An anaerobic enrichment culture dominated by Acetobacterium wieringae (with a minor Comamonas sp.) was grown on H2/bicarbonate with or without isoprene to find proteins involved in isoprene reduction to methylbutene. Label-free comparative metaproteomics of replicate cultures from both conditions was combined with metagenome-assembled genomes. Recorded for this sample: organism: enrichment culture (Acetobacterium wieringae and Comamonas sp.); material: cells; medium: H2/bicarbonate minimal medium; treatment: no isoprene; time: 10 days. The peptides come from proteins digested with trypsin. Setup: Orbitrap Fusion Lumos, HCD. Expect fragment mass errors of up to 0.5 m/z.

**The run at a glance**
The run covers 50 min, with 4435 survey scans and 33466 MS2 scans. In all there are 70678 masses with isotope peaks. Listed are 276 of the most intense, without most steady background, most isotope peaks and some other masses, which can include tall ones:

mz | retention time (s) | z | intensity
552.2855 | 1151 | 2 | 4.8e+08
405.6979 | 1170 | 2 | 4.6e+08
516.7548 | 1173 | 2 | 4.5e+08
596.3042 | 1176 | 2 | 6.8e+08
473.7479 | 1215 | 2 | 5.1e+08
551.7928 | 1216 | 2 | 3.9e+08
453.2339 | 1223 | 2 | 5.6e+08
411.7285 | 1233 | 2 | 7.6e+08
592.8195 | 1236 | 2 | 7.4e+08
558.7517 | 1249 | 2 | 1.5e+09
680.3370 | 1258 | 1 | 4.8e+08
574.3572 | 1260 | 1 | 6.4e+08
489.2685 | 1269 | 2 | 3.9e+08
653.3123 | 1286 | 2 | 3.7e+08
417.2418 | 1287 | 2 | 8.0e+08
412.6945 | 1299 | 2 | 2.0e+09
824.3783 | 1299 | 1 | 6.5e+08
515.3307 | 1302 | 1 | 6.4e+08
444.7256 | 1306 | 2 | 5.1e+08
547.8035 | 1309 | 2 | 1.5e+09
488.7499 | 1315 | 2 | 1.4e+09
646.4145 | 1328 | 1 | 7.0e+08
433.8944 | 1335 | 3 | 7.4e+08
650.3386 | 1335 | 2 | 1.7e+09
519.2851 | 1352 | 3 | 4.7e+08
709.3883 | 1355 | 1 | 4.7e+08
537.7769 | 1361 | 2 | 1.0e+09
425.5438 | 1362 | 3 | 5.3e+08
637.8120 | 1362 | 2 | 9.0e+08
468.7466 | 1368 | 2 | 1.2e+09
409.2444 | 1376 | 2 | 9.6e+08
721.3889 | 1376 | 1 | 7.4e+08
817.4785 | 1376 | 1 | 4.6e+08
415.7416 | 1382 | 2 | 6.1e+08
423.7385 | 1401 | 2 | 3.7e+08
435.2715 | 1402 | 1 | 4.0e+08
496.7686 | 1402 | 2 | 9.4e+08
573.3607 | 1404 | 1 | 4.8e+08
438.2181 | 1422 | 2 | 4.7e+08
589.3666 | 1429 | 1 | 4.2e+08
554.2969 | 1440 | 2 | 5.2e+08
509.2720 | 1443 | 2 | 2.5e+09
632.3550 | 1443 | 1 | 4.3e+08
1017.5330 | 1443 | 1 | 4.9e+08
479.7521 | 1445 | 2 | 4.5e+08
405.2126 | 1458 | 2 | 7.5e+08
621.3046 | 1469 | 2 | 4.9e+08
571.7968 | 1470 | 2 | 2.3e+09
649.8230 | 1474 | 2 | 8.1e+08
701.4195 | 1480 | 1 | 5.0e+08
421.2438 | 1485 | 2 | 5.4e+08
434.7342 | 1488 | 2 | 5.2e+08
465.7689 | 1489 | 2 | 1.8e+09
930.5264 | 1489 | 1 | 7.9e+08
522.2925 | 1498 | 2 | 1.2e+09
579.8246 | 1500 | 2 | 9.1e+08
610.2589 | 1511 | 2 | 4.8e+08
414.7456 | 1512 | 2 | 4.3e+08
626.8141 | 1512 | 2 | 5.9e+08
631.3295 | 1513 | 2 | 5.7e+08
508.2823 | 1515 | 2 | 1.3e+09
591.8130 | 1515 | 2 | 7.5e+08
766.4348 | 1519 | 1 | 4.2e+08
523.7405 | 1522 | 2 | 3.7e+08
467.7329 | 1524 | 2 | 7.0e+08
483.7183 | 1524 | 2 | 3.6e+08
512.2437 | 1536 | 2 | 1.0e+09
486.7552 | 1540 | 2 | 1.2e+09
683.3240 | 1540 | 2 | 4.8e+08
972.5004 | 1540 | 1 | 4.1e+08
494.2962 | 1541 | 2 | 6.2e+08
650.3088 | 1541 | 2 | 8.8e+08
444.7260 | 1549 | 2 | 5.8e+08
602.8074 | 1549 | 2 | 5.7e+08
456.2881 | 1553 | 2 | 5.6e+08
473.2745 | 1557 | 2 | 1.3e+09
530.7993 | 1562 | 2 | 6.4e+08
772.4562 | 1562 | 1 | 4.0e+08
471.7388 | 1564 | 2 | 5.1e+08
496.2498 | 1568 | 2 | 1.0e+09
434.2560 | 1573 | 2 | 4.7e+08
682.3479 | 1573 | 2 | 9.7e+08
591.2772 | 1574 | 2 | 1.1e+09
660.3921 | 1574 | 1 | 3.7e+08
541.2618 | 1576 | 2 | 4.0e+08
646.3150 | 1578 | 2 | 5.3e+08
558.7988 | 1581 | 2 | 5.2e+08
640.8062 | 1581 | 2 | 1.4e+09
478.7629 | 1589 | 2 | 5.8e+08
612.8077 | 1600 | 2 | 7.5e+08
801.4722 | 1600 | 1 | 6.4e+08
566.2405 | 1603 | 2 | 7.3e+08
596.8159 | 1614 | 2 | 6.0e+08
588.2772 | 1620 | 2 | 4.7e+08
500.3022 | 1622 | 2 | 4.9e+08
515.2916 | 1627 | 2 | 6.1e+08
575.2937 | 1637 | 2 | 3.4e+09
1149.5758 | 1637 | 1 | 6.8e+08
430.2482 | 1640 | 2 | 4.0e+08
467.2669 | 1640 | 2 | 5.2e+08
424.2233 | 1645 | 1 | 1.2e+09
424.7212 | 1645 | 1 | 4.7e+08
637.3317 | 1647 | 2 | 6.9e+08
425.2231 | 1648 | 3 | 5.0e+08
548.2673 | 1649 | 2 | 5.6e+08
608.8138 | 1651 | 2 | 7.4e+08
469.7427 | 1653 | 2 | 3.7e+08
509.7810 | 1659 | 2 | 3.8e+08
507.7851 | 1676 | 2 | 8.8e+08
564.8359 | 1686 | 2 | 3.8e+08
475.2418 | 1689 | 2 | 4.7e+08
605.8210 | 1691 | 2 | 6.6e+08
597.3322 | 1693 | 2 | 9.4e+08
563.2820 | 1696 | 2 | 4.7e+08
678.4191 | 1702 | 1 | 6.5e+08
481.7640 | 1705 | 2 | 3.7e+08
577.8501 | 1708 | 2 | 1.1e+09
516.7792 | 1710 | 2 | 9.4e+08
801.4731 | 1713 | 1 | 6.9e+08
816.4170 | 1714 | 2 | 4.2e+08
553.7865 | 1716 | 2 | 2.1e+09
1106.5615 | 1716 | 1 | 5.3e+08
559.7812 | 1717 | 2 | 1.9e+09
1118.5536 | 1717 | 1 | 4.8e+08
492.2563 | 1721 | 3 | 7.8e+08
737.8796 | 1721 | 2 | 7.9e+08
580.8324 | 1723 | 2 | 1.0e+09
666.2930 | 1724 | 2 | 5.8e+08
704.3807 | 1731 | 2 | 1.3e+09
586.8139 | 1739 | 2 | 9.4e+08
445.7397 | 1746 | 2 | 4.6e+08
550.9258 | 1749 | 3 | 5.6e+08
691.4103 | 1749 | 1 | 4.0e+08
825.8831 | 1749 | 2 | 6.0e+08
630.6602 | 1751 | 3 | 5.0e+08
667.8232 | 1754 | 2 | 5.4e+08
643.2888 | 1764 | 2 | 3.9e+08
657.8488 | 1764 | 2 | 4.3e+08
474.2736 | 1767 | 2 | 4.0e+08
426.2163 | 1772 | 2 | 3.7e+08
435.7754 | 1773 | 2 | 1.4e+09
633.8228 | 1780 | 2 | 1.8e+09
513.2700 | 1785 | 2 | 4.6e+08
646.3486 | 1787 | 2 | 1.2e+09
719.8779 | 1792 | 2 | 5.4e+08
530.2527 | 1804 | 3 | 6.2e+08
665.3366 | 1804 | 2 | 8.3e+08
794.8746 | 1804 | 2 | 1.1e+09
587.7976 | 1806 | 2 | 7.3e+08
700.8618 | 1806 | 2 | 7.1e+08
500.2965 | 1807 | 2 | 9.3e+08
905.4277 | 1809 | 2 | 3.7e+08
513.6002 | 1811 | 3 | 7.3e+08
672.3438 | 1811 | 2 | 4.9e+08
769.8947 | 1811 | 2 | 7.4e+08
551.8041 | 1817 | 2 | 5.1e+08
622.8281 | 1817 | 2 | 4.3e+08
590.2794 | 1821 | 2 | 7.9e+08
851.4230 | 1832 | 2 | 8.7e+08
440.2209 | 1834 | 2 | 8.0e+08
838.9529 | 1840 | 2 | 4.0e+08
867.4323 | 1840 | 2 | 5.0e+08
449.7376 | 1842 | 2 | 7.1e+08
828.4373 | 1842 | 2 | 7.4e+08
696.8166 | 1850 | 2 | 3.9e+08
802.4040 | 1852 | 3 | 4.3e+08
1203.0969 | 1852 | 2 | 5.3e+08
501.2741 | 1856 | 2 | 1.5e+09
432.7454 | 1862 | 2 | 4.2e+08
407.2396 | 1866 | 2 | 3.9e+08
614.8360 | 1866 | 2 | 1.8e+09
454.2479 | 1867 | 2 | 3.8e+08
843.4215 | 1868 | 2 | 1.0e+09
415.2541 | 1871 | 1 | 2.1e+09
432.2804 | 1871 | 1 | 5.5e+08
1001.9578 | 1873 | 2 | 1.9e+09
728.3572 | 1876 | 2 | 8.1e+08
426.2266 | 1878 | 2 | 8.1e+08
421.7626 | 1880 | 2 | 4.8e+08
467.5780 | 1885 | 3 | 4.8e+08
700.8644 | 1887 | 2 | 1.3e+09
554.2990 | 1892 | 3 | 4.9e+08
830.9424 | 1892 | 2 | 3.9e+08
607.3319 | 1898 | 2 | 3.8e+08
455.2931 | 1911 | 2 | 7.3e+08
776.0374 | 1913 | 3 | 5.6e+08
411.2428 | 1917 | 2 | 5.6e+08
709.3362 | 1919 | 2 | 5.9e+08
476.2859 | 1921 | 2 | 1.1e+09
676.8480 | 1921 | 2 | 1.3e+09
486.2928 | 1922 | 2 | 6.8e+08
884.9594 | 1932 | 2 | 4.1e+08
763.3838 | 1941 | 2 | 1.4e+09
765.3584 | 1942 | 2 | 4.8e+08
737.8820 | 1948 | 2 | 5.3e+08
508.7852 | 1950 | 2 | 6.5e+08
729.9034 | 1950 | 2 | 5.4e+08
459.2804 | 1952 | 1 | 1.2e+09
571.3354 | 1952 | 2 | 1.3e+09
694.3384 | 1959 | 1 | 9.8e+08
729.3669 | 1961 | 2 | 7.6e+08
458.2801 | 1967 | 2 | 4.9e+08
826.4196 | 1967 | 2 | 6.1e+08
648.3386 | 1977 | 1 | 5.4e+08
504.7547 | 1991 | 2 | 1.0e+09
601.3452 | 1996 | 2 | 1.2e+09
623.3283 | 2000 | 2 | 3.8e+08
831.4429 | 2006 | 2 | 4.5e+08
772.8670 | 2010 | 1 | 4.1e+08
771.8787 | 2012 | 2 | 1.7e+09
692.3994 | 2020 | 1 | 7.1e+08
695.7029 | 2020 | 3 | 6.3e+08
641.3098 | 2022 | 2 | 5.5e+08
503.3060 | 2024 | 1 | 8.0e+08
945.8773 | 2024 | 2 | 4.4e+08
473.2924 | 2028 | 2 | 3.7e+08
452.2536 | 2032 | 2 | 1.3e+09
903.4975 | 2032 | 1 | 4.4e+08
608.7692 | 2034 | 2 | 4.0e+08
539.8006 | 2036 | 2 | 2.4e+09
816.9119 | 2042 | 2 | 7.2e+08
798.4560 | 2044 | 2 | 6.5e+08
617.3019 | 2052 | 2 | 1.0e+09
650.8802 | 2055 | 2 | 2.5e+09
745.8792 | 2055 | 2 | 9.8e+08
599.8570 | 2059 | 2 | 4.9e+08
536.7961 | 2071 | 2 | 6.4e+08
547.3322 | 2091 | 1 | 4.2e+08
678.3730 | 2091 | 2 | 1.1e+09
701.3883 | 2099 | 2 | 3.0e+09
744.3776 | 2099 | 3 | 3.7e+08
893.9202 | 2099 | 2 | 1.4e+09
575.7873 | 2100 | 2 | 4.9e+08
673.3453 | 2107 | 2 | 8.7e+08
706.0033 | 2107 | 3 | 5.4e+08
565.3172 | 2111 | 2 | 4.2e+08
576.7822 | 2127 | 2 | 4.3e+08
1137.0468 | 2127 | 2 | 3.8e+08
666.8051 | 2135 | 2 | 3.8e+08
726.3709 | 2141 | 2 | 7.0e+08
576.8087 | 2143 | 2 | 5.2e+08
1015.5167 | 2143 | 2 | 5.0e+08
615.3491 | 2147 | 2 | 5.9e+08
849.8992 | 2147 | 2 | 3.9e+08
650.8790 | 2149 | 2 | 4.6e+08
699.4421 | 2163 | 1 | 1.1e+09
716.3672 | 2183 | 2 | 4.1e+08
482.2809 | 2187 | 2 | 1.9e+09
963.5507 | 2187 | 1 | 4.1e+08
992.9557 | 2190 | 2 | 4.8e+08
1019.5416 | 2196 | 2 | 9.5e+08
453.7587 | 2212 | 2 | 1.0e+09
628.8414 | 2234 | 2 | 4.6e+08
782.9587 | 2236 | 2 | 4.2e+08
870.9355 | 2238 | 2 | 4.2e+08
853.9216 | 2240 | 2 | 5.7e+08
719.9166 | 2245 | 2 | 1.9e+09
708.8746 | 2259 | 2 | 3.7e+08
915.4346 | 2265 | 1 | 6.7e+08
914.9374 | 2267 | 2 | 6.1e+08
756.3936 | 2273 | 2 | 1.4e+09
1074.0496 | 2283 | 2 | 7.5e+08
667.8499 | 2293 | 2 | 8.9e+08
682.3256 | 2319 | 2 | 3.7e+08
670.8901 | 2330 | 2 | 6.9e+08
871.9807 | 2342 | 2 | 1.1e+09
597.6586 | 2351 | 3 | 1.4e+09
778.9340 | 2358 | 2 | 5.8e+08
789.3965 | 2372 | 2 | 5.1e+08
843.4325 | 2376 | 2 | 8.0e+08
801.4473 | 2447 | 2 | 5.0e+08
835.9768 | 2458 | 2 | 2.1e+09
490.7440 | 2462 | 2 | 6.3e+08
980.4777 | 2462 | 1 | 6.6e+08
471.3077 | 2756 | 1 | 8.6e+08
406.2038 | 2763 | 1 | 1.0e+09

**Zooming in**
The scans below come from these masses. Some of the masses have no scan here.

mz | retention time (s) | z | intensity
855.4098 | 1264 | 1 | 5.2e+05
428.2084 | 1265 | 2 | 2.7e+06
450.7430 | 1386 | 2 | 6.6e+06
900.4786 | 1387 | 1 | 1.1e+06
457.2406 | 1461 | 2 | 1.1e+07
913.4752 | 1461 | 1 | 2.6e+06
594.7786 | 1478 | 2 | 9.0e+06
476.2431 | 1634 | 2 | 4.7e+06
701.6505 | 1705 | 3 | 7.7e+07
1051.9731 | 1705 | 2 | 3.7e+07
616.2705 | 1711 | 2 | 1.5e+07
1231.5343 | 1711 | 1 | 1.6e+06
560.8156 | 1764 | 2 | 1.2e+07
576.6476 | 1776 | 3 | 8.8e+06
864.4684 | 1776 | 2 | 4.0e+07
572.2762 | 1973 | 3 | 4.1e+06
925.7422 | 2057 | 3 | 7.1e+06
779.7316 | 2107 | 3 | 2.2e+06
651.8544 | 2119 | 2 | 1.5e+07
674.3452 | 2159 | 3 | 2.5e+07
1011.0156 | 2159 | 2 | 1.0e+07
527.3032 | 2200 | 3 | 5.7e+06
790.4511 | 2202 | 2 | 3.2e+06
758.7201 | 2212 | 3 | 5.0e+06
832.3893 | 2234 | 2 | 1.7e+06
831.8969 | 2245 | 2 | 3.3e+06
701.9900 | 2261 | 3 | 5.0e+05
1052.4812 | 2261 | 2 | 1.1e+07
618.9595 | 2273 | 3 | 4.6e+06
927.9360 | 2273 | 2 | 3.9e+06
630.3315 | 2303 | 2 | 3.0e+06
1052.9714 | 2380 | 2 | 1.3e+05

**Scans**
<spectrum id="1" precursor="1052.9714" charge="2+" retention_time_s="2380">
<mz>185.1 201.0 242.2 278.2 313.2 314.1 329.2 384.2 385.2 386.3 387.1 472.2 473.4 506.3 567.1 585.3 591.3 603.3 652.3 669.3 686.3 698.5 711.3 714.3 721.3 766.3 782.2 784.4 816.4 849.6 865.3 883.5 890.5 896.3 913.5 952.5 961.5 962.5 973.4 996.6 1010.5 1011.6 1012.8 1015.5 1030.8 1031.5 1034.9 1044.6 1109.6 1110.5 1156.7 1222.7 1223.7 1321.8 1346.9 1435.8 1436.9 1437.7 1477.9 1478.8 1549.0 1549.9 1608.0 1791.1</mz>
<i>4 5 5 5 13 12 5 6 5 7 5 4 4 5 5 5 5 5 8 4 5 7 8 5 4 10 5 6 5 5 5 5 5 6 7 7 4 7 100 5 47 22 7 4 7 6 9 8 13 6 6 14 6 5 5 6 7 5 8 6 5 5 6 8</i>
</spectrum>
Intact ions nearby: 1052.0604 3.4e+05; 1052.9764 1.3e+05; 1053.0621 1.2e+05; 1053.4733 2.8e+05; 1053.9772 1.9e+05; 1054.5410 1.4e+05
Ions assigned: 711.3 y5, 913.5 y7, 1010.5 y8, 1109.6 y9, 1222.7 y10, 1321.8 y11, 1436.9 y12, 506.3 b5, 669.3 b6, 784.4 b7, 883.5 b8, 996.6 b9, 185.1 b2-H2O, 652.3 b6-NH3, 766.3 b7-H2O, 865.3 b8-H2O, 1011.6 y8 M+1, 1110.5 y9 M+1, 1223.7 y10 M+1, 1437.7 y12 M+1
Proposed peptide: N[Deamidated]SSDTYDVLVPSDYMIER (85%); or another sequence or form (15%)

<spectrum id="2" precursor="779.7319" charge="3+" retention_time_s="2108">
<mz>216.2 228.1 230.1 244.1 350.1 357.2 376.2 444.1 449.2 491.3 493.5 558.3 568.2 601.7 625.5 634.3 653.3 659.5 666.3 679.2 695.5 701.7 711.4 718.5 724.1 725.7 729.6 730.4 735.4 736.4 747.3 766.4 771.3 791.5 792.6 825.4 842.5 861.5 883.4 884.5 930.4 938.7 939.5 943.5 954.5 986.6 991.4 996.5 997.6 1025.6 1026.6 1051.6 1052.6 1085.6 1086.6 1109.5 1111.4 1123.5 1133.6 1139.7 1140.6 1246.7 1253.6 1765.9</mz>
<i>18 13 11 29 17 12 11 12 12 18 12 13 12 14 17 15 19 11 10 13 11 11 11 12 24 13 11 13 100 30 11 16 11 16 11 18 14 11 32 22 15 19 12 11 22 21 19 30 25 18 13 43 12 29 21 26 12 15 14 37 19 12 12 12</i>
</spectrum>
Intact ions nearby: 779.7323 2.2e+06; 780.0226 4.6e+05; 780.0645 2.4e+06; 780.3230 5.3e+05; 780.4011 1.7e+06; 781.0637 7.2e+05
Ions assigned: 791.5 y7, 1025.6 y9, 1139.7 y10, 1765.9 y16, 883.4 y16²⁺, 991.4 y18²⁺, 244.1 b2, 357.2 b3, 986.6 b9, 1085.6 b10, 659.5 y6-NH3, 216.2 a2, 938.7 y8 or y17-H2O²⁺, 1026.6 y9 M+1, 1086.6 b10 M+1, 1140.6 y10 M+1
Proposed peptide: NEISKPSTEVLNSFDTSLVEK (99%)

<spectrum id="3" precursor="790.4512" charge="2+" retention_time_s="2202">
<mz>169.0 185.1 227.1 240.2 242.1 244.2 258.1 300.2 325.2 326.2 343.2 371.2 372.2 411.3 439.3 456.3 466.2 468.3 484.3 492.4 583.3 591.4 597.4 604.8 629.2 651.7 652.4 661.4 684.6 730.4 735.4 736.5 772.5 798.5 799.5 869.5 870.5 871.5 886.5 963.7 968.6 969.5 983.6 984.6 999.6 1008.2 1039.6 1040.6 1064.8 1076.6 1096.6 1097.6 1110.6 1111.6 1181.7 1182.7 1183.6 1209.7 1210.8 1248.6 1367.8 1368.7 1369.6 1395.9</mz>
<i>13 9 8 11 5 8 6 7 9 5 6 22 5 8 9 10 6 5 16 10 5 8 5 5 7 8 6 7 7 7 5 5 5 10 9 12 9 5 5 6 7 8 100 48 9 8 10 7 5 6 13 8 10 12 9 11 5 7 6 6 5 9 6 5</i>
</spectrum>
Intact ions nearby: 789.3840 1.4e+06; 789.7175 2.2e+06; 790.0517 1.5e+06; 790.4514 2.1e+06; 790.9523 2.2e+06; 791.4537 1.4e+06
Ions assigned: 583.3 y5, 730.4 y6, 886.5 y8, 983.6 y9, 492.4 y9²⁺, 1096.6 y10, 1209.7 y11, 1395.9 y13, 185.1 b2, 242.1 b3, 371.2 b4, 484.3 b5, 597.4 b6, 869.5 y8-NH3, 466.2 b5-H2O, 343.2 a4, 456.3 a5, 372.2 b4 M+1, 984.6 y9 M+1, 1097.6 y10 M+1, 1210.8 y11 M+1
Proposed peptide: IAGELLPGVFHVTAR (99%)

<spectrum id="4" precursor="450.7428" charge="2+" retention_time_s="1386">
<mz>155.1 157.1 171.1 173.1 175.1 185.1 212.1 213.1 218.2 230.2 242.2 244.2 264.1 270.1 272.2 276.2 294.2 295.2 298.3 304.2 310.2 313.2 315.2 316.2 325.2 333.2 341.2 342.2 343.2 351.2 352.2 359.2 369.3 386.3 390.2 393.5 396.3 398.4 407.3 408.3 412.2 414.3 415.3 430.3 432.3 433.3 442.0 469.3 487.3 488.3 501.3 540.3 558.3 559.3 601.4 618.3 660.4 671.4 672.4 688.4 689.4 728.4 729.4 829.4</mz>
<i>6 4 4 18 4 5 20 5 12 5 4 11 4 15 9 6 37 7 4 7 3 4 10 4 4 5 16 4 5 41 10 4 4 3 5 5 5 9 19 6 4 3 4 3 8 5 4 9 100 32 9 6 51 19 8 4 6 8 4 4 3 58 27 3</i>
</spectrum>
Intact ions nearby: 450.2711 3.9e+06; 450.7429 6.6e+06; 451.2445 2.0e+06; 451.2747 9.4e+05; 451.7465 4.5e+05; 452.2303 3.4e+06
Ions assigned: 218.2 y2, 333.2 y3, 390.2 y4, 487.3 y5, 244.2 y5²⁺, 558.3 y6, 671.4 y7, 728.4 y8, 829.4 y9, 415.3 y9²⁺, 173.1 b2, 230.2 b3, 343.2 b4, 414.3 b5, 469.3 y5-H2O, 155.1 b2-H2O, 212.1 b3-H2O, 325.2 b4-H2O, 396.3 b5-H2O, 386.3 a5, 315.2 a4 or y3-H2O, 488.3 y5 M+1, 559.3 y6 M+1, 672.4 y7 M+1, 729.4 y8 M+1
Proposed peptide: ATGLAPGDAK (99%)

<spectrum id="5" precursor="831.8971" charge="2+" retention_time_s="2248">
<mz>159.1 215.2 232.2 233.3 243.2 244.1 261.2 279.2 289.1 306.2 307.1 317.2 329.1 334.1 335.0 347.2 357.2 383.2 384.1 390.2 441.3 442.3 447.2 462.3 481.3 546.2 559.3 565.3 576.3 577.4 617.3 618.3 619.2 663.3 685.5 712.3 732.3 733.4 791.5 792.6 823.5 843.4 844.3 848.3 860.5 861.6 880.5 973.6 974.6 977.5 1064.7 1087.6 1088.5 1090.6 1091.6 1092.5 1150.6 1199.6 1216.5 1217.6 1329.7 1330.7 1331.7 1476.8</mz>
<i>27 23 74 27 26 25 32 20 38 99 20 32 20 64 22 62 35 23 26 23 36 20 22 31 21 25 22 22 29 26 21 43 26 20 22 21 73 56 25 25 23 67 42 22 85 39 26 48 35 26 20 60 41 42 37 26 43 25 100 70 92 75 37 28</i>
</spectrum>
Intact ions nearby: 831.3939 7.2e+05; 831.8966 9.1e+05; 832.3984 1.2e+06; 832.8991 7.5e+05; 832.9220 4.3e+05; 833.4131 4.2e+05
Ions assigned: 232.2 y2, 347.2 y3, 462.3 y4, 618.3 y6, 732.3 y7, 860.5 y8, 973.6 y9, 1087.6 y10, 1216.5 y11, 1329.7 y12, 1476.8 y13, 334.1 b2, 447.2 b3, 576.3 b4, 215.2 y2-NH3, 329.1 y3-H2O, 559.3 b4-NH3, 306.2 a2, 861.6 y8 M+1, 974.6 y9 M+1, 1088.5 y10 M+1, 1217.6 y11 M+1, 1330.7 y12 M+1
Proposed peptide: WFLENIQNGVDDGR (99%)

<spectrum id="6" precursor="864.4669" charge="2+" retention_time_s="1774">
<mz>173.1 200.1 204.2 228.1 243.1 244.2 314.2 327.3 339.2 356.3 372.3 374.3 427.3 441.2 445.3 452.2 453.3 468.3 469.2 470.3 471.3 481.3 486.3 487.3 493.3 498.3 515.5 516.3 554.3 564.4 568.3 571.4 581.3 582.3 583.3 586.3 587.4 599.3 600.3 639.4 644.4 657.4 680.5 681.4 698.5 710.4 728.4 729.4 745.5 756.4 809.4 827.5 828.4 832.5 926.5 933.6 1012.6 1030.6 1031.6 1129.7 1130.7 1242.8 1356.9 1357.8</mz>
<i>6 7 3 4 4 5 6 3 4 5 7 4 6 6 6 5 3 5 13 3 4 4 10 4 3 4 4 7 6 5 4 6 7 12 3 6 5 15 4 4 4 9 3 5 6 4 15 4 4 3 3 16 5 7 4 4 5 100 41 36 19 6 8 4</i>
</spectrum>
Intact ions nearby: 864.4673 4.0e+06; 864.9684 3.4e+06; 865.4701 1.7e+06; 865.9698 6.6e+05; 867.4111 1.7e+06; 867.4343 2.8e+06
Ions assigned: 204.2 y2, 374.3 y4, 445.3 y5, 516.3 y6, 587.4 y7, 644.4 y8, 745.5 y9, 832.5 y10, 933.6 y11, 1030.6 y12, 1129.7 y13, 1242.8 y14, 1356.9 y15, 173.1 b2, 244.2 b3, 372.3 b4, 486.3 b5, 599.3 b6, 698.5 b7, 356.3 y4-H2O, 427.3 y5-H2O, 498.3 y6-H2O, 728.4 y9-NH3, 1012.6 y12-H2O, 468.3 b5-H2O, 469.2 b5-NH3, 581.3 b6-H2O, 582.3 b6-NH3, 680.5 b7-H2O, 681.4 b7-NH3, 571.4 a6, 470.3 b5-NH3 M+1, 487.3 b5 M+1, 583.3 b6-NH3 M+1, 600.3 b6 M+1, 729.4 y9-NH3 M+1, 1031.6 y12 M+1, 1130.7 y13 M+1, 1357.8 y15 M+1
Proposed peptide: TAAQNIVPTSTGAAAAVGK (99%)

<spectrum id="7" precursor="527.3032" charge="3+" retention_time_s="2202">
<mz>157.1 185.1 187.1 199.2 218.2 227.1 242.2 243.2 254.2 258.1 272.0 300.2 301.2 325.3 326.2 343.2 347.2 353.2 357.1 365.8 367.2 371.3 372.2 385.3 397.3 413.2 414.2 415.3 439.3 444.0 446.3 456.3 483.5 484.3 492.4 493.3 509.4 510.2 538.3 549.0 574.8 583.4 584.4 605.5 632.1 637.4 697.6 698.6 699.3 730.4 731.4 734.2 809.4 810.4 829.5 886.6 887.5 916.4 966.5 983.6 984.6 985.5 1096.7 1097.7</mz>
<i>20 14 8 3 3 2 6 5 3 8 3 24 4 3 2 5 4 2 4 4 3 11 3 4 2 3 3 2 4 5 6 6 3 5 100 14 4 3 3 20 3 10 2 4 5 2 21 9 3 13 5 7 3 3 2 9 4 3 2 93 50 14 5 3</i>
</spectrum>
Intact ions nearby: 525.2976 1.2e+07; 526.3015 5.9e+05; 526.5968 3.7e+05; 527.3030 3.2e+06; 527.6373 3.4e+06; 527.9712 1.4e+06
The same neutral mass as scan 3, in a different charge state and at about the same time. Recurring here: that scan's b4, b5, y5, y6, y8, y9, y9²⁺ and y10.
Ions assigned: 347.2 y3, 446.3 y4, 583.4 y5, 730.4 y6, 829.5 y7, 886.6 y8, 444.0 y8²⁺, 983.6 y9, 492.4 y9²⁺, 1096.7 y10, 549.0 y10²⁺, 605.5 y11²⁺, 734.2 y14²⁺, 185.1 b2, 242.2 b3, 371.3 b4, 484.3 b5, 966.5 y9-NH3, 353.2 b4-H2O, 157.1 a2 or y1-H2O, 372.2 b4 M+1, 584.4 y5 M+1, 731.4 y6 M+1, 887.5 y8 M+1, 984.6 y9 M+1, 1097.7 y10 M+1
Proposed peptide: IAGELLPGVFHVTAR (99%)

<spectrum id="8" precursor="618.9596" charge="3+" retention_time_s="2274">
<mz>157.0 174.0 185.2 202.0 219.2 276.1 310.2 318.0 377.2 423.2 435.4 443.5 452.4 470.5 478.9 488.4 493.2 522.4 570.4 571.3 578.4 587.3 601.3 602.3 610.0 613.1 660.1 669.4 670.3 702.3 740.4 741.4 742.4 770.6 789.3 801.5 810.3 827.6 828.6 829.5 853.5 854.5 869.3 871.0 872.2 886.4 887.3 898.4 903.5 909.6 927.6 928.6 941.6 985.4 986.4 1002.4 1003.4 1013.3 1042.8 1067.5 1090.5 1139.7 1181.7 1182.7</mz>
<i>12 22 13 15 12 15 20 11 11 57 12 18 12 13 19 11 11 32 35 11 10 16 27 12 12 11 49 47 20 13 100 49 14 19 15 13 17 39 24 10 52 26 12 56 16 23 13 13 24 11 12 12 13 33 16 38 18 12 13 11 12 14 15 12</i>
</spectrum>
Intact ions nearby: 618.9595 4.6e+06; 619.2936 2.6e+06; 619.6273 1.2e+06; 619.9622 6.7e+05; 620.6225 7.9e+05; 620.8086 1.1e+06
Ions assigned: 276.1 y2, 423.2 y3, 522.4 y4, 669.4 y5, 740.4 y6, 853.5 y7, 1067.5 y9, 1181.7 y10, 660.1 y11²⁺, 827.6 y14²⁺, 871.0 y15²⁺, 202.0 b2, 903.5 b8, 452.4 b8²⁺, 1002.4 b9, 174.0 a2, 613.1 parent-H2O³⁺, 670.3 y5 M+1, 854.5 y7 M+1, 1003.4 b9 M+1, 1182.7 y10 M+1
Proposed peptide: NSDGYHNDVIAFVFEK (99%)

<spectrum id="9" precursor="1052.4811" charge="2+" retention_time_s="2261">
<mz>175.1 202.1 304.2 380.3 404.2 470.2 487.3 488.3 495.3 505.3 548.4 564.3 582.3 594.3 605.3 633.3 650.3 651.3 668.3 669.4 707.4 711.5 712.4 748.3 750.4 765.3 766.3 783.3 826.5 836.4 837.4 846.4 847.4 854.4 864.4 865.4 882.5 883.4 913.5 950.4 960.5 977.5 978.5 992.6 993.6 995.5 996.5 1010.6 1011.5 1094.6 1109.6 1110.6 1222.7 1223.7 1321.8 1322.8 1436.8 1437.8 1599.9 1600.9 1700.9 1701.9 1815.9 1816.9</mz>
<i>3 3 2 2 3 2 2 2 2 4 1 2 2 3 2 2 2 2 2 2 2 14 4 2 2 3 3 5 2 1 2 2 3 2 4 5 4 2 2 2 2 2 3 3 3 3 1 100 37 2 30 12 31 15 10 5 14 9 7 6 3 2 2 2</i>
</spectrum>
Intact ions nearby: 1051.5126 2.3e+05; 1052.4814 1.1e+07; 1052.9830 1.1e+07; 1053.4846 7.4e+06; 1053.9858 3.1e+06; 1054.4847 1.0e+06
Relative to scan 1, this peptide measures about 0.98 Da lighter. Recurring here: scan 1's y5, y7, y8, y9, y10, y11 and y12.
Ions assigned: 175.1 y1, 304.2 y2, 548.4 y4, 711.5 y5, 826.5 y6, 913.5 y7, 1010.6 y8, 1109.6 y9, 1222.7 y10, 1321.8 y11, 1436.8 y12, 1599.9 y13, 1700.9 y14, 202.1 b2, 404.2 b4, 505.3 b5, 668.3 b6, 783.3 b7, 882.5 b8, 995.5 b9, 1094.6 b10, 992.6 y8-H2O, 993.6 y8-NH3, 487.3 b5-H2O, 650.3 b6-H2O, 651.3 b6-NH3, 765.3 b7-H2O, 864.4 b8-H2O, 865.4 b8-NH3, 977.5 b9-H2O, 978.5 b9-NH3, 712.4 y5 M+1, 883.4 b8 M+1, 996.5 b9 M+1, 1011.5 y8 M+1, 1110.6 y9 M+1, 1223.7 y10 M+1, 1322.8 y11 M+1, 1437.8 y12 M+1, 1600.9 y13 M+1, 1701.9 y14 M+1
Proposed peptide: NSSDTYDVLVPSDYMIER (99%)

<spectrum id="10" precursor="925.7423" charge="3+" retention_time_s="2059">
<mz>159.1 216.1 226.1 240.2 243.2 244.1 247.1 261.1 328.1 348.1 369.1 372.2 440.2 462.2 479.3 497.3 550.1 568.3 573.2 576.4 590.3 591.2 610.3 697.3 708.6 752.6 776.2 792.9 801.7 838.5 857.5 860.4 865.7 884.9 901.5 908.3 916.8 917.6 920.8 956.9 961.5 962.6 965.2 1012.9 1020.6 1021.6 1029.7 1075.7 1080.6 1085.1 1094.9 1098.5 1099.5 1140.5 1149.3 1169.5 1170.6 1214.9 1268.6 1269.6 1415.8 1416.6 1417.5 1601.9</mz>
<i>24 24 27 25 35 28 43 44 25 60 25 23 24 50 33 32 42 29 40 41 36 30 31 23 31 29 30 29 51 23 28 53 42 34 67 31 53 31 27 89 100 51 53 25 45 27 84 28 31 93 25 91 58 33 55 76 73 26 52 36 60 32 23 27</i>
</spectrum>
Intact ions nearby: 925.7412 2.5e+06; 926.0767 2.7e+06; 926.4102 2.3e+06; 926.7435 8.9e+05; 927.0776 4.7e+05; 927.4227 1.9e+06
Ions assigned: 261.1 y2, 610.3 y5, 697.3 y6, 860.4 y7, 961.5 y8, 1098.5 y9, 1169.5 y10, 1268.6 y11, 1415.8 y12, 708.6 y12²⁺, 1601.9 y13, 801.7 y13²⁺, 865.7 y14²⁺, 965.2 y16²⁺, 1029.7 y17²⁺, 1214.9 y20²⁺, 247.1 b2, 348.1 b3, 462.2 b4, 590.3 b5, 908.3 b15²⁺, 243.2 y2-H2O, 372.2 y3-H2O, 573.2 b5-NH3, 159.1 immonium W, 962.6 y8 M+1, 1099.5 y9 M+1, 1269.6 y11 M+1, 1416.6 y12 M+1
Proposed peptide: MDTNQQEQAQWFVAHTYSGYENK (99%)

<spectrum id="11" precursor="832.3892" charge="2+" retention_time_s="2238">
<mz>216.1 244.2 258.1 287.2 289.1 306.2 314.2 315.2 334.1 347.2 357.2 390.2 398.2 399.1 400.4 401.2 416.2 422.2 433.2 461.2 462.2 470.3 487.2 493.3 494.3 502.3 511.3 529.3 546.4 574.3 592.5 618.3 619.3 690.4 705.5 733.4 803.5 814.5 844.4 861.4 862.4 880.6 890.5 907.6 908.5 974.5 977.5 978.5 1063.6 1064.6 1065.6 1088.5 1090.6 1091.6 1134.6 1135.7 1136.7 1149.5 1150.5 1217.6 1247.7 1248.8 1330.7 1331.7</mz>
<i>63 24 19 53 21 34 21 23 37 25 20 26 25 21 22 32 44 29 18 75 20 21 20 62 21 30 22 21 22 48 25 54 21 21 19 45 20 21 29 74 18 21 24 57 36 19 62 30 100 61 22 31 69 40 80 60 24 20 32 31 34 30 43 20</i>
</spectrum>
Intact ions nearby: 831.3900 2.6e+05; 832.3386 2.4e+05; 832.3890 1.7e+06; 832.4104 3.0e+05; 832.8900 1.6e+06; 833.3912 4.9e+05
Against scan 5, this peptide measures about 0.98 Da heavier. The peaks in common include scan 5's b2, y3, y4 and y6.
Ions assigned: 347.2 y3, 462.2 y4, 618.3 y6, 733.4 y7, 861.4 y8, 974.5 y9, 1088.5 y10, 1217.6 y11, 1330.7 y12, 334.1 b2, 690.4 b5, 803.5 b6, 844.4 y8-NH3, 422.2 y8-H2O²⁺, 306.2 a2, 619.3 y6 M+1, 862.4 y8 M+1, 1331.7 y12 M+1
Proposed peptide: WFLENIQN[Deamidated]GVDDGR (98%)

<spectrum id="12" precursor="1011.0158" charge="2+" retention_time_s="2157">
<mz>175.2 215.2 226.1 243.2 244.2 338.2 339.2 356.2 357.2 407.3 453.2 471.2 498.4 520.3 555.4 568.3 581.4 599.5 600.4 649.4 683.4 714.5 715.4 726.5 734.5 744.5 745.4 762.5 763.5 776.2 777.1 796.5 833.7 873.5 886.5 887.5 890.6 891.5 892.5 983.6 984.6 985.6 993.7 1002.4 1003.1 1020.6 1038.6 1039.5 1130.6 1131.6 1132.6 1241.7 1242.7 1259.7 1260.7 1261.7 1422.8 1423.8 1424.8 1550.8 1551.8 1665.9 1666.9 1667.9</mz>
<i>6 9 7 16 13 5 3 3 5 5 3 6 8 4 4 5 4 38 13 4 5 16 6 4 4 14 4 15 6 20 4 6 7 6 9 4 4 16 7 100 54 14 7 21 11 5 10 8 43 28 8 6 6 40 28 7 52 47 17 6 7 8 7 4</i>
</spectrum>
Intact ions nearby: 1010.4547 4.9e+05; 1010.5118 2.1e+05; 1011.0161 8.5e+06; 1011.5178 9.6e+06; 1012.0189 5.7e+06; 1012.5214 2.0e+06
Ions assigned: 175.2 y1, 498.4 y4, 599.5 y5, 714.5 y6, 886.5 y8, 983.6 y9, 1130.6 y10, 1259.7 y11, 1422.8 y12, 1550.8 y13, 776.2 y13²⁺, 1665.9 y14, 833.7 y14²⁺, 243.2 b2, 356.2 b3, 471.2 b4, 762.5 b6, 891.5 b7, 1038.6 b8, 568.3 b9²⁺, 1241.7 y11-H2O, 1242.7 y11-NH3, 226.1 b2-NH3, 338.2 b3-H2O, 453.2 b4-H2O, 744.5 b6-H2O, 873.5 b7-H2O, 1020.6 b8-H2O, 215.2 a2, 734.5 a6, 1002.4 parent-H2O²⁺, 600.4 y5 M+1, 715.4 y6 M+1, 763.5 b6 M+1, 887.5 y8 M+1, 892.5 b7 M+1, 984.6 y9 M+1, 1039.5 b8 M+1, 1131.6 y10 M+1, 1260.7 y11 M+1, 1423.8 y12 M+1, 1551.8 y13 M+1, 1666.9 y14 M+1
Proposed peptide: ELLDKYEFPGDDTPIIR (99%)

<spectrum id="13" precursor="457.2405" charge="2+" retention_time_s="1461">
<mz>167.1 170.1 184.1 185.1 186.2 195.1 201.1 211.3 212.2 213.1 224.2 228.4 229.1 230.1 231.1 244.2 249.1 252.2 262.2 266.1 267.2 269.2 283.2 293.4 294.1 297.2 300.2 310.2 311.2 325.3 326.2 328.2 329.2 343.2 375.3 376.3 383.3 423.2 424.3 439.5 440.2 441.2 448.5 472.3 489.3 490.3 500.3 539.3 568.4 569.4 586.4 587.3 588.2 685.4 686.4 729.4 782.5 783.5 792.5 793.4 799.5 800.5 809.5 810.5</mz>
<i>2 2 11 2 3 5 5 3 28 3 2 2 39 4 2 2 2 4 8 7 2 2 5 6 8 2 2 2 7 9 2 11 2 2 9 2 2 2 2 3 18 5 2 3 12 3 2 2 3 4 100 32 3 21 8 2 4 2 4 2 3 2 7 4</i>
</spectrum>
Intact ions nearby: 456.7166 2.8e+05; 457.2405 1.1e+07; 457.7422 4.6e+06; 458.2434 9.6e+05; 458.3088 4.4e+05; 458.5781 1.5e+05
Ions assigned: 262.2 y2, 375.3 y3, 489.3 y4, 586.4 y5, 685.4 y6, 799.5 y7, 229.1 b2, 328.2 b3, 539.3 b5, 244.2 y2-H2O, 472.3 y4-NH3, 568.4 y5-H2O, 569.4 y5-NH3, 782.5 y7-NH3, 212.2 b2-NH3, 311.2 b3-NH3, 201.1 a2, 376.3 y3 M+1, 490.3 y4 M+1, 587.3 y5 M+1, 686.4 y6 M+1, 783.5 y7-NH3 M+1, 800.5 y7 M+1
Proposed peptide: NNVPNIDK (99%)

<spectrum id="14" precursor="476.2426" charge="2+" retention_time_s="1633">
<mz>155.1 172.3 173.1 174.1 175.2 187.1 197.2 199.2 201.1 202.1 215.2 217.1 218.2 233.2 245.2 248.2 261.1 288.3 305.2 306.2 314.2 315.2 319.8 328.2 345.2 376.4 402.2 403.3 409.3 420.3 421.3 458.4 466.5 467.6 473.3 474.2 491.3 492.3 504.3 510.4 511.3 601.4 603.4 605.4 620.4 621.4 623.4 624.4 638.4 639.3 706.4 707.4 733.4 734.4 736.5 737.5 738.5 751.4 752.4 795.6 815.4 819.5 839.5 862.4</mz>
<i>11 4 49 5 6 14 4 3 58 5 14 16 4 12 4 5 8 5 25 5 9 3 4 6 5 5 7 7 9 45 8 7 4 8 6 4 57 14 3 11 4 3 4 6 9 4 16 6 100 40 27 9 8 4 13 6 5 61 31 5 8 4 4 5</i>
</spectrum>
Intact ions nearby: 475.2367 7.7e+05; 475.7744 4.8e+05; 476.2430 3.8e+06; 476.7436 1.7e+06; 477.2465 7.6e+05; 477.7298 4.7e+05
Ions assigned: 248.2 y2, 305.2 y3, 420.3 y4, 491.3 y5, 638.4 y6, 319.8 y6²⁺, 751.4 y7, 201.1 b2, 314.2 b3, 288.3 y3-NH3, 402.2 y4-H2O, 473.3 y5-H2O, 620.4 y6-H2O, 733.4 y7-H2O, 862.4 y8-H2O, 173.1 a2, 504.3 a5, 467.6 parent-H2O²⁺, 421.3 y4 M+1, 492.3 y5 M+1, 639.3 y6 M+1, 752.4 y7 M+1
Proposed peptide: AEIFAN[Deamidated]GTK (98%)

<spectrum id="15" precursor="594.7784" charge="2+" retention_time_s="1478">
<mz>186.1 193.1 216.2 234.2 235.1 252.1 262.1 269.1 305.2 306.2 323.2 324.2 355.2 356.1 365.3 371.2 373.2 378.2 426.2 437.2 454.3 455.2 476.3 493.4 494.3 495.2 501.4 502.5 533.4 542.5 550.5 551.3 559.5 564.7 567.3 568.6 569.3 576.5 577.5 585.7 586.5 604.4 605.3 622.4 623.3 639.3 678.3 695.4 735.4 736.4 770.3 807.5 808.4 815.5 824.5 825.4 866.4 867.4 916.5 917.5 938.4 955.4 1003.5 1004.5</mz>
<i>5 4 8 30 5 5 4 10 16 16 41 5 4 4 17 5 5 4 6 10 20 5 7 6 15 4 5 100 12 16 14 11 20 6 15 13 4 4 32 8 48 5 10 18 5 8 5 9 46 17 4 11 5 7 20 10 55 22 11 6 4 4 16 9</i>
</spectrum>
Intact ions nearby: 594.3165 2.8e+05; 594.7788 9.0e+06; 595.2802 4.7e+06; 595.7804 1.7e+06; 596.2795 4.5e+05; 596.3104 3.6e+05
Ions assigned: 234.2 y2, 365.3 y3, 494.3 y4, 622.4 y5, 735.4 y6, 866.4 y7, 1003.5 y8, 502.5 y8²⁺, 559.5 y9²⁺, 186.1 b2, 323.2 b3, 454.3 b4, 567.3 b5, 695.4 b6, 824.5 b7, 955.4 b8, 216.2 y2-H2O, 476.3 y4-H2O, 604.4 y5-H2O, 605.3 y5-NH3, 305.2 b3-H2O, 306.2 b3-NH3, 437.2 b4-NH3, 678.3 b6-NH3, 807.5 b7-NH3, 938.4 b8-NH3, 426.2 a4, 585.7 parent-H2O²⁺, 455.2 b4 M+1, 495.2 y4 M+1, 623.3 y5 M+1, 736.4 y6 M+1, 808.4 b7-NH3 M+1, 825.4 b7 M+1, 867.4 y7 M+1, 1004.5 y8 M+1
Proposed peptide: ANHMIQEMSK (99%)

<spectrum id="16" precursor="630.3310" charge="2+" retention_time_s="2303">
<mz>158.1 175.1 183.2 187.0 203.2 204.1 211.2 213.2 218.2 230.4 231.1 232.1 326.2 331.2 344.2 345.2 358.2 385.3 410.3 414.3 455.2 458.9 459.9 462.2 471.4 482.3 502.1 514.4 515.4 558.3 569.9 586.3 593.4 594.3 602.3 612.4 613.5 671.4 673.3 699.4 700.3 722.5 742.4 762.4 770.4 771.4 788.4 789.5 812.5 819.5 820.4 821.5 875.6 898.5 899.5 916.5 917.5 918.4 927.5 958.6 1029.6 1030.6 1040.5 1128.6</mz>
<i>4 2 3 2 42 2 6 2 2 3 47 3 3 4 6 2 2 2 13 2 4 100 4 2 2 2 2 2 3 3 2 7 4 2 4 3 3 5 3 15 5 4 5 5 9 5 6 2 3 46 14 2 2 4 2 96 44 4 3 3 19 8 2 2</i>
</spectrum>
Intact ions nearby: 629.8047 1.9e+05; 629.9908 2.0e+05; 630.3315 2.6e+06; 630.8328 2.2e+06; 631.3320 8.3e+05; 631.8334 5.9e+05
Ions assigned: 218.2 y2, 331.2 y3, 593.4 y5, 722.5 y6, 819.5 y7, 410.3 y7²⁺, 916.5 y8, 458.9 y8²⁺, 1029.6 y9, 515.4 y9²⁺, 1128.6 y10, 231.1 b2, 344.2 b3, 898.5 y8-H2O, 326.2 b3-H2O, 203.2 a2, 770.4 a7, 594.3 y5 M+1, 820.4 y7 M+1, 917.5 y8 M+1, 1030.6 y9 M+1
Proposed peptide: MVLPPEMMLAK (99%)

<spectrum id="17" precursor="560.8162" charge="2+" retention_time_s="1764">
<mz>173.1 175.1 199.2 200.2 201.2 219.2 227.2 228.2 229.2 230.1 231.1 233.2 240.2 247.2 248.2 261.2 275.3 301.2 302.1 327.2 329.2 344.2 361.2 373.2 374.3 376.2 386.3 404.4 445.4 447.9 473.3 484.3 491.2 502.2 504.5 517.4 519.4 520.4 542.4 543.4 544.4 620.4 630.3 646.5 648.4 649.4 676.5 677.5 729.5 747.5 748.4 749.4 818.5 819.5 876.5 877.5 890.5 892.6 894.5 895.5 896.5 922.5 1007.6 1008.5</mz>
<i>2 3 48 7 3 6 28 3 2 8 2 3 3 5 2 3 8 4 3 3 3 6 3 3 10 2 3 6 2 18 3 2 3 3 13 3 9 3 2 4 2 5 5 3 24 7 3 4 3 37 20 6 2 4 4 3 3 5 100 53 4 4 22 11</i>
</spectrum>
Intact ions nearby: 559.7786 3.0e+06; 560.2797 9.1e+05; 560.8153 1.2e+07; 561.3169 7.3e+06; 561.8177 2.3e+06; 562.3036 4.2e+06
Ions assigned: 275.3 y2, 404.4 y3, 519.4 y4, 648.4 y5, 747.5 y6, 894.5 y7, 447.9 y7²⁺, 1007.6 y8, 504.5 y8²⁺, 227.2 b2, 374.3 b3, 473.3 b4, 386.3 y3-H2O, 630.3 y5-H2O, 729.5 y6-H2O, 876.5 y7-H2O, 199.2 a2, 445.4 a4, 818.5 a7, 520.4 y4 M+1, 649.4 y5 M+1, 748.4 y6 M+1, 895.5 y7 M+1, 1008.5 y8 M+1
Proposed peptide: ILFVEDEKK (99%)

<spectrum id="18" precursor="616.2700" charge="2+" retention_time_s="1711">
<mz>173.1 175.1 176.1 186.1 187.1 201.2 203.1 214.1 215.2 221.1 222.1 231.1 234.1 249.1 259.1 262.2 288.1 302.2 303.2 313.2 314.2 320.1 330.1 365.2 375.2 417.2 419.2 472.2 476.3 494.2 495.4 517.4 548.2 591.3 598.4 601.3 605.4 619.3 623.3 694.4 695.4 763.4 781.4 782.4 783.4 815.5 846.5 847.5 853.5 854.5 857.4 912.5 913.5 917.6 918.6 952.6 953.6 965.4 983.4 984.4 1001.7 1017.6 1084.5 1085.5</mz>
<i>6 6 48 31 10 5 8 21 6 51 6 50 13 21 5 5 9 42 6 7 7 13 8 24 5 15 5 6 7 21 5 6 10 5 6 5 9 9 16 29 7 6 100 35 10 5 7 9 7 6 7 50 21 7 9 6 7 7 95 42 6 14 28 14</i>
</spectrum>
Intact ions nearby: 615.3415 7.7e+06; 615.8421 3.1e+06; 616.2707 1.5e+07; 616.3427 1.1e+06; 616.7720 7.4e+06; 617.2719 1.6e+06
Ions assigned: 234.1 y2, 365.2 y3, 494.2 y4, 623.3 y5, 694.4 y6, 781.4 y7, 912.5 y8, 983.4 y9, 1084.5 y10, 249.1 b2, 320.1 b3, 476.3 y4-H2O, 763.4 y7-H2O, 965.4 y9-H2O, 231.1 b2-H2O, 302.2 b3-H2O, 591.3 b6-H2O, 221.1 a2, 495.4 y4 M+1, 695.4 y6 M+1, 782.4 y7 M+1, 913.5 y8 M+1, 984.4 y9 M+1
Proposed peptide: FTAMSAEEMSK (99%)

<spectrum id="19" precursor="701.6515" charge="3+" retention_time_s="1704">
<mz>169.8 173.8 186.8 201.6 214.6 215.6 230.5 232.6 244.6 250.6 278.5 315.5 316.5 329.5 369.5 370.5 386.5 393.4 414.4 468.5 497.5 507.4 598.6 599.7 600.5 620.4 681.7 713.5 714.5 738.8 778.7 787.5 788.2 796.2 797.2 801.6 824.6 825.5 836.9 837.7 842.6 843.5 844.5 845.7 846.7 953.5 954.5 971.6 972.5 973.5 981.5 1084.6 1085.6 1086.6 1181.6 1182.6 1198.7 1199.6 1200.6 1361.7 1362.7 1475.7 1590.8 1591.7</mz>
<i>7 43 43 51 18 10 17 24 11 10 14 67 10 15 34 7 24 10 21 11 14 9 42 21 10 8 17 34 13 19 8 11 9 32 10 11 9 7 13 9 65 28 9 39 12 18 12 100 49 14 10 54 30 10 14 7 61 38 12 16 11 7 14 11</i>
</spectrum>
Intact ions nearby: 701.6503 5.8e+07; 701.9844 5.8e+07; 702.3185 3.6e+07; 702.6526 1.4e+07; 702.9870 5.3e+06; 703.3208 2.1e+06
Ions assigned: 232.6 y2, 369.5 y3, 497.5 y4, 598.6 y5, 713.5 y6, 842.6 y7, 971.6 y8, 1084.6 y9, 1198.7 y10, 1361.7 y11, 681.7 y11²⁺, 1475.7 y12, 738.8 y12²⁺, 1590.8 y13, 796.2 y13²⁺, 845.7 y14²⁺, 315.5 b3, 414.4 b4, 824.6 y7-H2O, 953.5 y8-H2O, 386.5 a4, 370.5 y3 M+1, 599.7 y5 M+1, 714.5 y6 M+1, 843.5 y7 M+1, 954.5 y8-H2O M+1, 972.5 y8 M+1, 1085.6 y9 M+1, 1199.6 y10 M+1, 1362.7 y11 M+1, 1591.7 y13 M+1
Proposed peptide: AENVVDNYNLEEDTQHGR (99%)

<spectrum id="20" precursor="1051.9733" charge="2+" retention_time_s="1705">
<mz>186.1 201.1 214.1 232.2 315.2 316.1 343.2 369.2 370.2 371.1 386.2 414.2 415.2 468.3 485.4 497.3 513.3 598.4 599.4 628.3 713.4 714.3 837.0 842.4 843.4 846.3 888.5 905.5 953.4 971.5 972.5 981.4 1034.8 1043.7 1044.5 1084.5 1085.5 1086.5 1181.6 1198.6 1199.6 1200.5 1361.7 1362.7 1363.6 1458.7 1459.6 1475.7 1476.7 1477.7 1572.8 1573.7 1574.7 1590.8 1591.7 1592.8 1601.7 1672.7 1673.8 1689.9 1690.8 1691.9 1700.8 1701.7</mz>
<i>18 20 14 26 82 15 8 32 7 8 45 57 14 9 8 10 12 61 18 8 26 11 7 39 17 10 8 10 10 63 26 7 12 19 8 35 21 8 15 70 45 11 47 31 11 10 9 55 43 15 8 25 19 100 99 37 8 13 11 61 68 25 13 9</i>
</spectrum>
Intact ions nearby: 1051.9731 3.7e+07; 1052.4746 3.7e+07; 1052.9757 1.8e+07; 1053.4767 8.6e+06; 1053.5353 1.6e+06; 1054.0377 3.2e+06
Same neutral mass as scan 19, in a different charge state and at about the same time. Shared peaks include that scan's y6, y7, y8, y9, y10, y11, y12 and y13.
Ions assigned: 232.2 y2, 369.2 y3, 497.3 y4, 598.4 y5, 713.4 y6, 842.4 y7, 971.5 y8, 1084.5 y9, 1198.6 y10, 1361.7 y11, 1475.7 y12, 1590.8 y13, 1689.9 y14, 201.1 b2, 315.2 b3, 414.2 b4, 513.3 b5, 628.3 b6, 905.5 b8, 214.1 y2-H2O, 953.4 y8-H2O, 1181.6 y10-NH3, 1458.7 y12-NH3, 1572.8 y13-H2O, 1573.7 y13-NH3, 1672.7 y14-NH3, 888.5 b8-NH3, 386.2 a4, 485.4 a5, 370.2 y3 M+1, 415.2 b4 M+1, 599.4 y5 M+1, 714.3 y6 M+1, 843.4 y7 M+1, 972.5 y8 M+1, 1085.5 y9 M+1, 1199.6 y10 M+1, 1362.7 y11 M+1, 1459.6 y12-NH3 M+1, 1476.7 y12 M+1, 1574.7 y13-NH3 M+1, 1591.7 y13 M+1, 1673.8 y14-NH3 M+1, 1690.8 y14 M+1
Proposed peptide: AENVVDNYNLEEDTQHGR (99%)

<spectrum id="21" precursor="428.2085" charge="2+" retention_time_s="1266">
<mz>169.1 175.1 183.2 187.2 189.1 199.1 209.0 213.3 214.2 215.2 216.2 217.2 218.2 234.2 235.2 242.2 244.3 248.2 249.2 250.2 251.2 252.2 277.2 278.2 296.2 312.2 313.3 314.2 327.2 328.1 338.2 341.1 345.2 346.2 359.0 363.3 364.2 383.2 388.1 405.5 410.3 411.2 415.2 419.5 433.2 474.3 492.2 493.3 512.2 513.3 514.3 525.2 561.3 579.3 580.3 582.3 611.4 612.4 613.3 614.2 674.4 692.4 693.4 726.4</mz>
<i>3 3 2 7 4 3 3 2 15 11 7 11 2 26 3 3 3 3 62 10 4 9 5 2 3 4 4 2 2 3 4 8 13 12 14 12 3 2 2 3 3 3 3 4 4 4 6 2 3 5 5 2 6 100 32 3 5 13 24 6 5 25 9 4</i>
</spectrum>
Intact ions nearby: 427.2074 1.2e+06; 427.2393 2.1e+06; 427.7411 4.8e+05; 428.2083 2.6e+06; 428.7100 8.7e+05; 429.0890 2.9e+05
Ions assigned: 234.2 y2, 363.3 y3, 492.2 y4, 579.3 y5, 692.4 y6, 277.2 b2, 364.2 b3, 217.2 y2-NH3, 345.2 y3-H2O, 474.3 y4-H2O, 561.3 y5-H2O, 674.4 y6-H2O, 249.2 a2, 580.3 y5 M+1, 693.4 y6 M+1
Proposed peptide: YISEESK (99%)

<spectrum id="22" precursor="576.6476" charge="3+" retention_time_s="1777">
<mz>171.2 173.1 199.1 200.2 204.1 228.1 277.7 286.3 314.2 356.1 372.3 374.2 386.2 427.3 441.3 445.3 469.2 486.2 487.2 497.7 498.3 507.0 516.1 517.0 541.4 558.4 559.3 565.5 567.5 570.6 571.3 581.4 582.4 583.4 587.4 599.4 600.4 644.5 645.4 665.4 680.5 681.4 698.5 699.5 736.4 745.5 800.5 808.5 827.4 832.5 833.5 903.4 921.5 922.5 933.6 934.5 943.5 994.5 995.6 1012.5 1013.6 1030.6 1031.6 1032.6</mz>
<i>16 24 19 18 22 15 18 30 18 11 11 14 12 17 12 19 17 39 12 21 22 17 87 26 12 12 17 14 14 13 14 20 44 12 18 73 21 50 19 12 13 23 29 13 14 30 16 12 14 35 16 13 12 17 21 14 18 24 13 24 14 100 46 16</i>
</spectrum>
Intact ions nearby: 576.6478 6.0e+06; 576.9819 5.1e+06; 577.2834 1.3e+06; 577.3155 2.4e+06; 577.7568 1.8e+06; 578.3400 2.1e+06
The same neutral mass as scan 6, at another charge and at about the same time. Shared peaks include that scan's y4, y5, y7, y8, y9, y10, y11 and y12.
Ions assigned: 204.1 y2, 374.2 y4, 445.3 y5, 587.4 y7, 644.5 y8, 745.5 y9, 832.5 y10, 933.6 y11, 1030.6 y12, 516.1 y12²⁺, 565.5 y13²⁺, 173.1 b2, 372.3 b4, 486.2 b5, 599.4 b6, 698.5 b7, 427.3 y5-H2O, 498.3 y6-H2O, 469.2 b5-NH3, 581.4 b6-H2O, 582.4 b6-NH3, 681.4 b7-NH3, 487.2 b5 M+1, 583.4 b6-NH3 M+1, 600.4 b6 M+1, 645.4 y8 M+1, 699.5 b7 M+1, 833.5 y10 M+1, 934.5 y11 M+1, 1031.6 y12 M+1
Proposed peptide: TAAQNIVPTSTGAAAAVGK (99%)

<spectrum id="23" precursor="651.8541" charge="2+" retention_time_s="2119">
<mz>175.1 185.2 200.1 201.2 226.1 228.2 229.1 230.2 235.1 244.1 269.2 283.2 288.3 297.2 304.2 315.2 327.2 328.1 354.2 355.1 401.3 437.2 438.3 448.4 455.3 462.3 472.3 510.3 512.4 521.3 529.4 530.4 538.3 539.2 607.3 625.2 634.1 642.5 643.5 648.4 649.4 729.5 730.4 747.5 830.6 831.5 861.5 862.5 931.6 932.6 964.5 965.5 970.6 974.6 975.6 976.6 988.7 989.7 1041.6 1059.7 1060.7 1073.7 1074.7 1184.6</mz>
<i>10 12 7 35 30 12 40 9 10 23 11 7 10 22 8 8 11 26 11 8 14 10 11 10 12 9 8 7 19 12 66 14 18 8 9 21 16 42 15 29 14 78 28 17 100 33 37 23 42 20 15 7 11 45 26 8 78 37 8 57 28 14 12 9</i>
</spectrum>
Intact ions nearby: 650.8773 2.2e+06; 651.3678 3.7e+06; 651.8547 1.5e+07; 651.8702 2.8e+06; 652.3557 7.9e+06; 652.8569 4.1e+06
Ions assigned: 175.1 y1, 288.3 y2, 401.3 y3, 472.3 y4, 529.4 y5, 642.5 y6, 729.5 y7, 830.6 y8, 931.6 y9, 988.7 y10, 1059.7 y11, 244.1 b2, 315.2 b3, 512.4 y5-NH3, 970.6 y10-H2O, 1041.6 y11-H2O, 226.1 b2-H2O, 297.2 b3-H2O, 354.2 b4-H2O, 455.3 b5-H2O, 530.4 y5 M+1, 643.5 y6 M+1, 730.4 y7 M+1, 932.6 y9 M+1, 989.7 y10 M+1, 1060.7 y11 M+1
Proposed peptide: ENAGTTSLGALLR (99%)

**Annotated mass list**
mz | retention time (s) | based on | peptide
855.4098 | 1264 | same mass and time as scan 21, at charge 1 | YISEESK
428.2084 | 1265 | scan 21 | YISEESK
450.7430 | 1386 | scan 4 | ATGLAPGDAK
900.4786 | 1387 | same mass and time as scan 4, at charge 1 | ATGLAPGDAK
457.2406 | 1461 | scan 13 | NNVPNIDK
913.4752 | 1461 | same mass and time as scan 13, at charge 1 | NNVPNIDK
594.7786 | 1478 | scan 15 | ANHMIQEMSK
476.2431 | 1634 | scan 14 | AEIFAN[Deamidated]GTK
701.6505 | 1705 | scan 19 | AENVVDNYNLEEDTQHGR
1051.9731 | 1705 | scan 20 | AENVVDNYNLEEDTQHGR
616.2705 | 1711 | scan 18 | FTAMSAEEMSK
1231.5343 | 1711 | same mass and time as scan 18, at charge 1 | FTAMSAEEMSK
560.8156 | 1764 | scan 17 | ILFVEDEKK
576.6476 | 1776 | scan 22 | TAAQNIVPTSTGAAAAVGK
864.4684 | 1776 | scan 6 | TAAQNIVPTSTGAAAAVGK
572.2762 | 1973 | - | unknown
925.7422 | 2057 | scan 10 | MDTNQQEQAQWFVAHTYSGYENK
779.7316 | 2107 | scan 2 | NEISKPSTEVLNSFDTSLVEK
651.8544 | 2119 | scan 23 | ENAGTTSLGALLR
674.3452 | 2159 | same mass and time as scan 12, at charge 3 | ELLDKYEFPGDDTPIIR
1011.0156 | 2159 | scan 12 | ELLDKYEFPGDDTPIIR
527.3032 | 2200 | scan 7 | IAGELLPGVFHVTAR
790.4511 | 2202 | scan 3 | IAGELLPGVFHVTAR
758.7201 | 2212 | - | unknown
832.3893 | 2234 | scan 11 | WFLENIQN[Deamidated]GVDDGR
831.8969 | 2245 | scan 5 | WFLENIQNGVDDGR
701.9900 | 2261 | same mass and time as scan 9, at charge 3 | NSSDTYDVLVPSDYMIER
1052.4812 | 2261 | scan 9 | NSSDTYDVLVPSDYMIER
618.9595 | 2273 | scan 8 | NSDGYHNDVIAFVFEK
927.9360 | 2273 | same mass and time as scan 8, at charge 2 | NSDGYHNDVIAFVFEK
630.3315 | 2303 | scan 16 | MVLPPEMMLAK
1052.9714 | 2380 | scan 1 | N[Deamidated]SSDTYDVLVPSDYMIER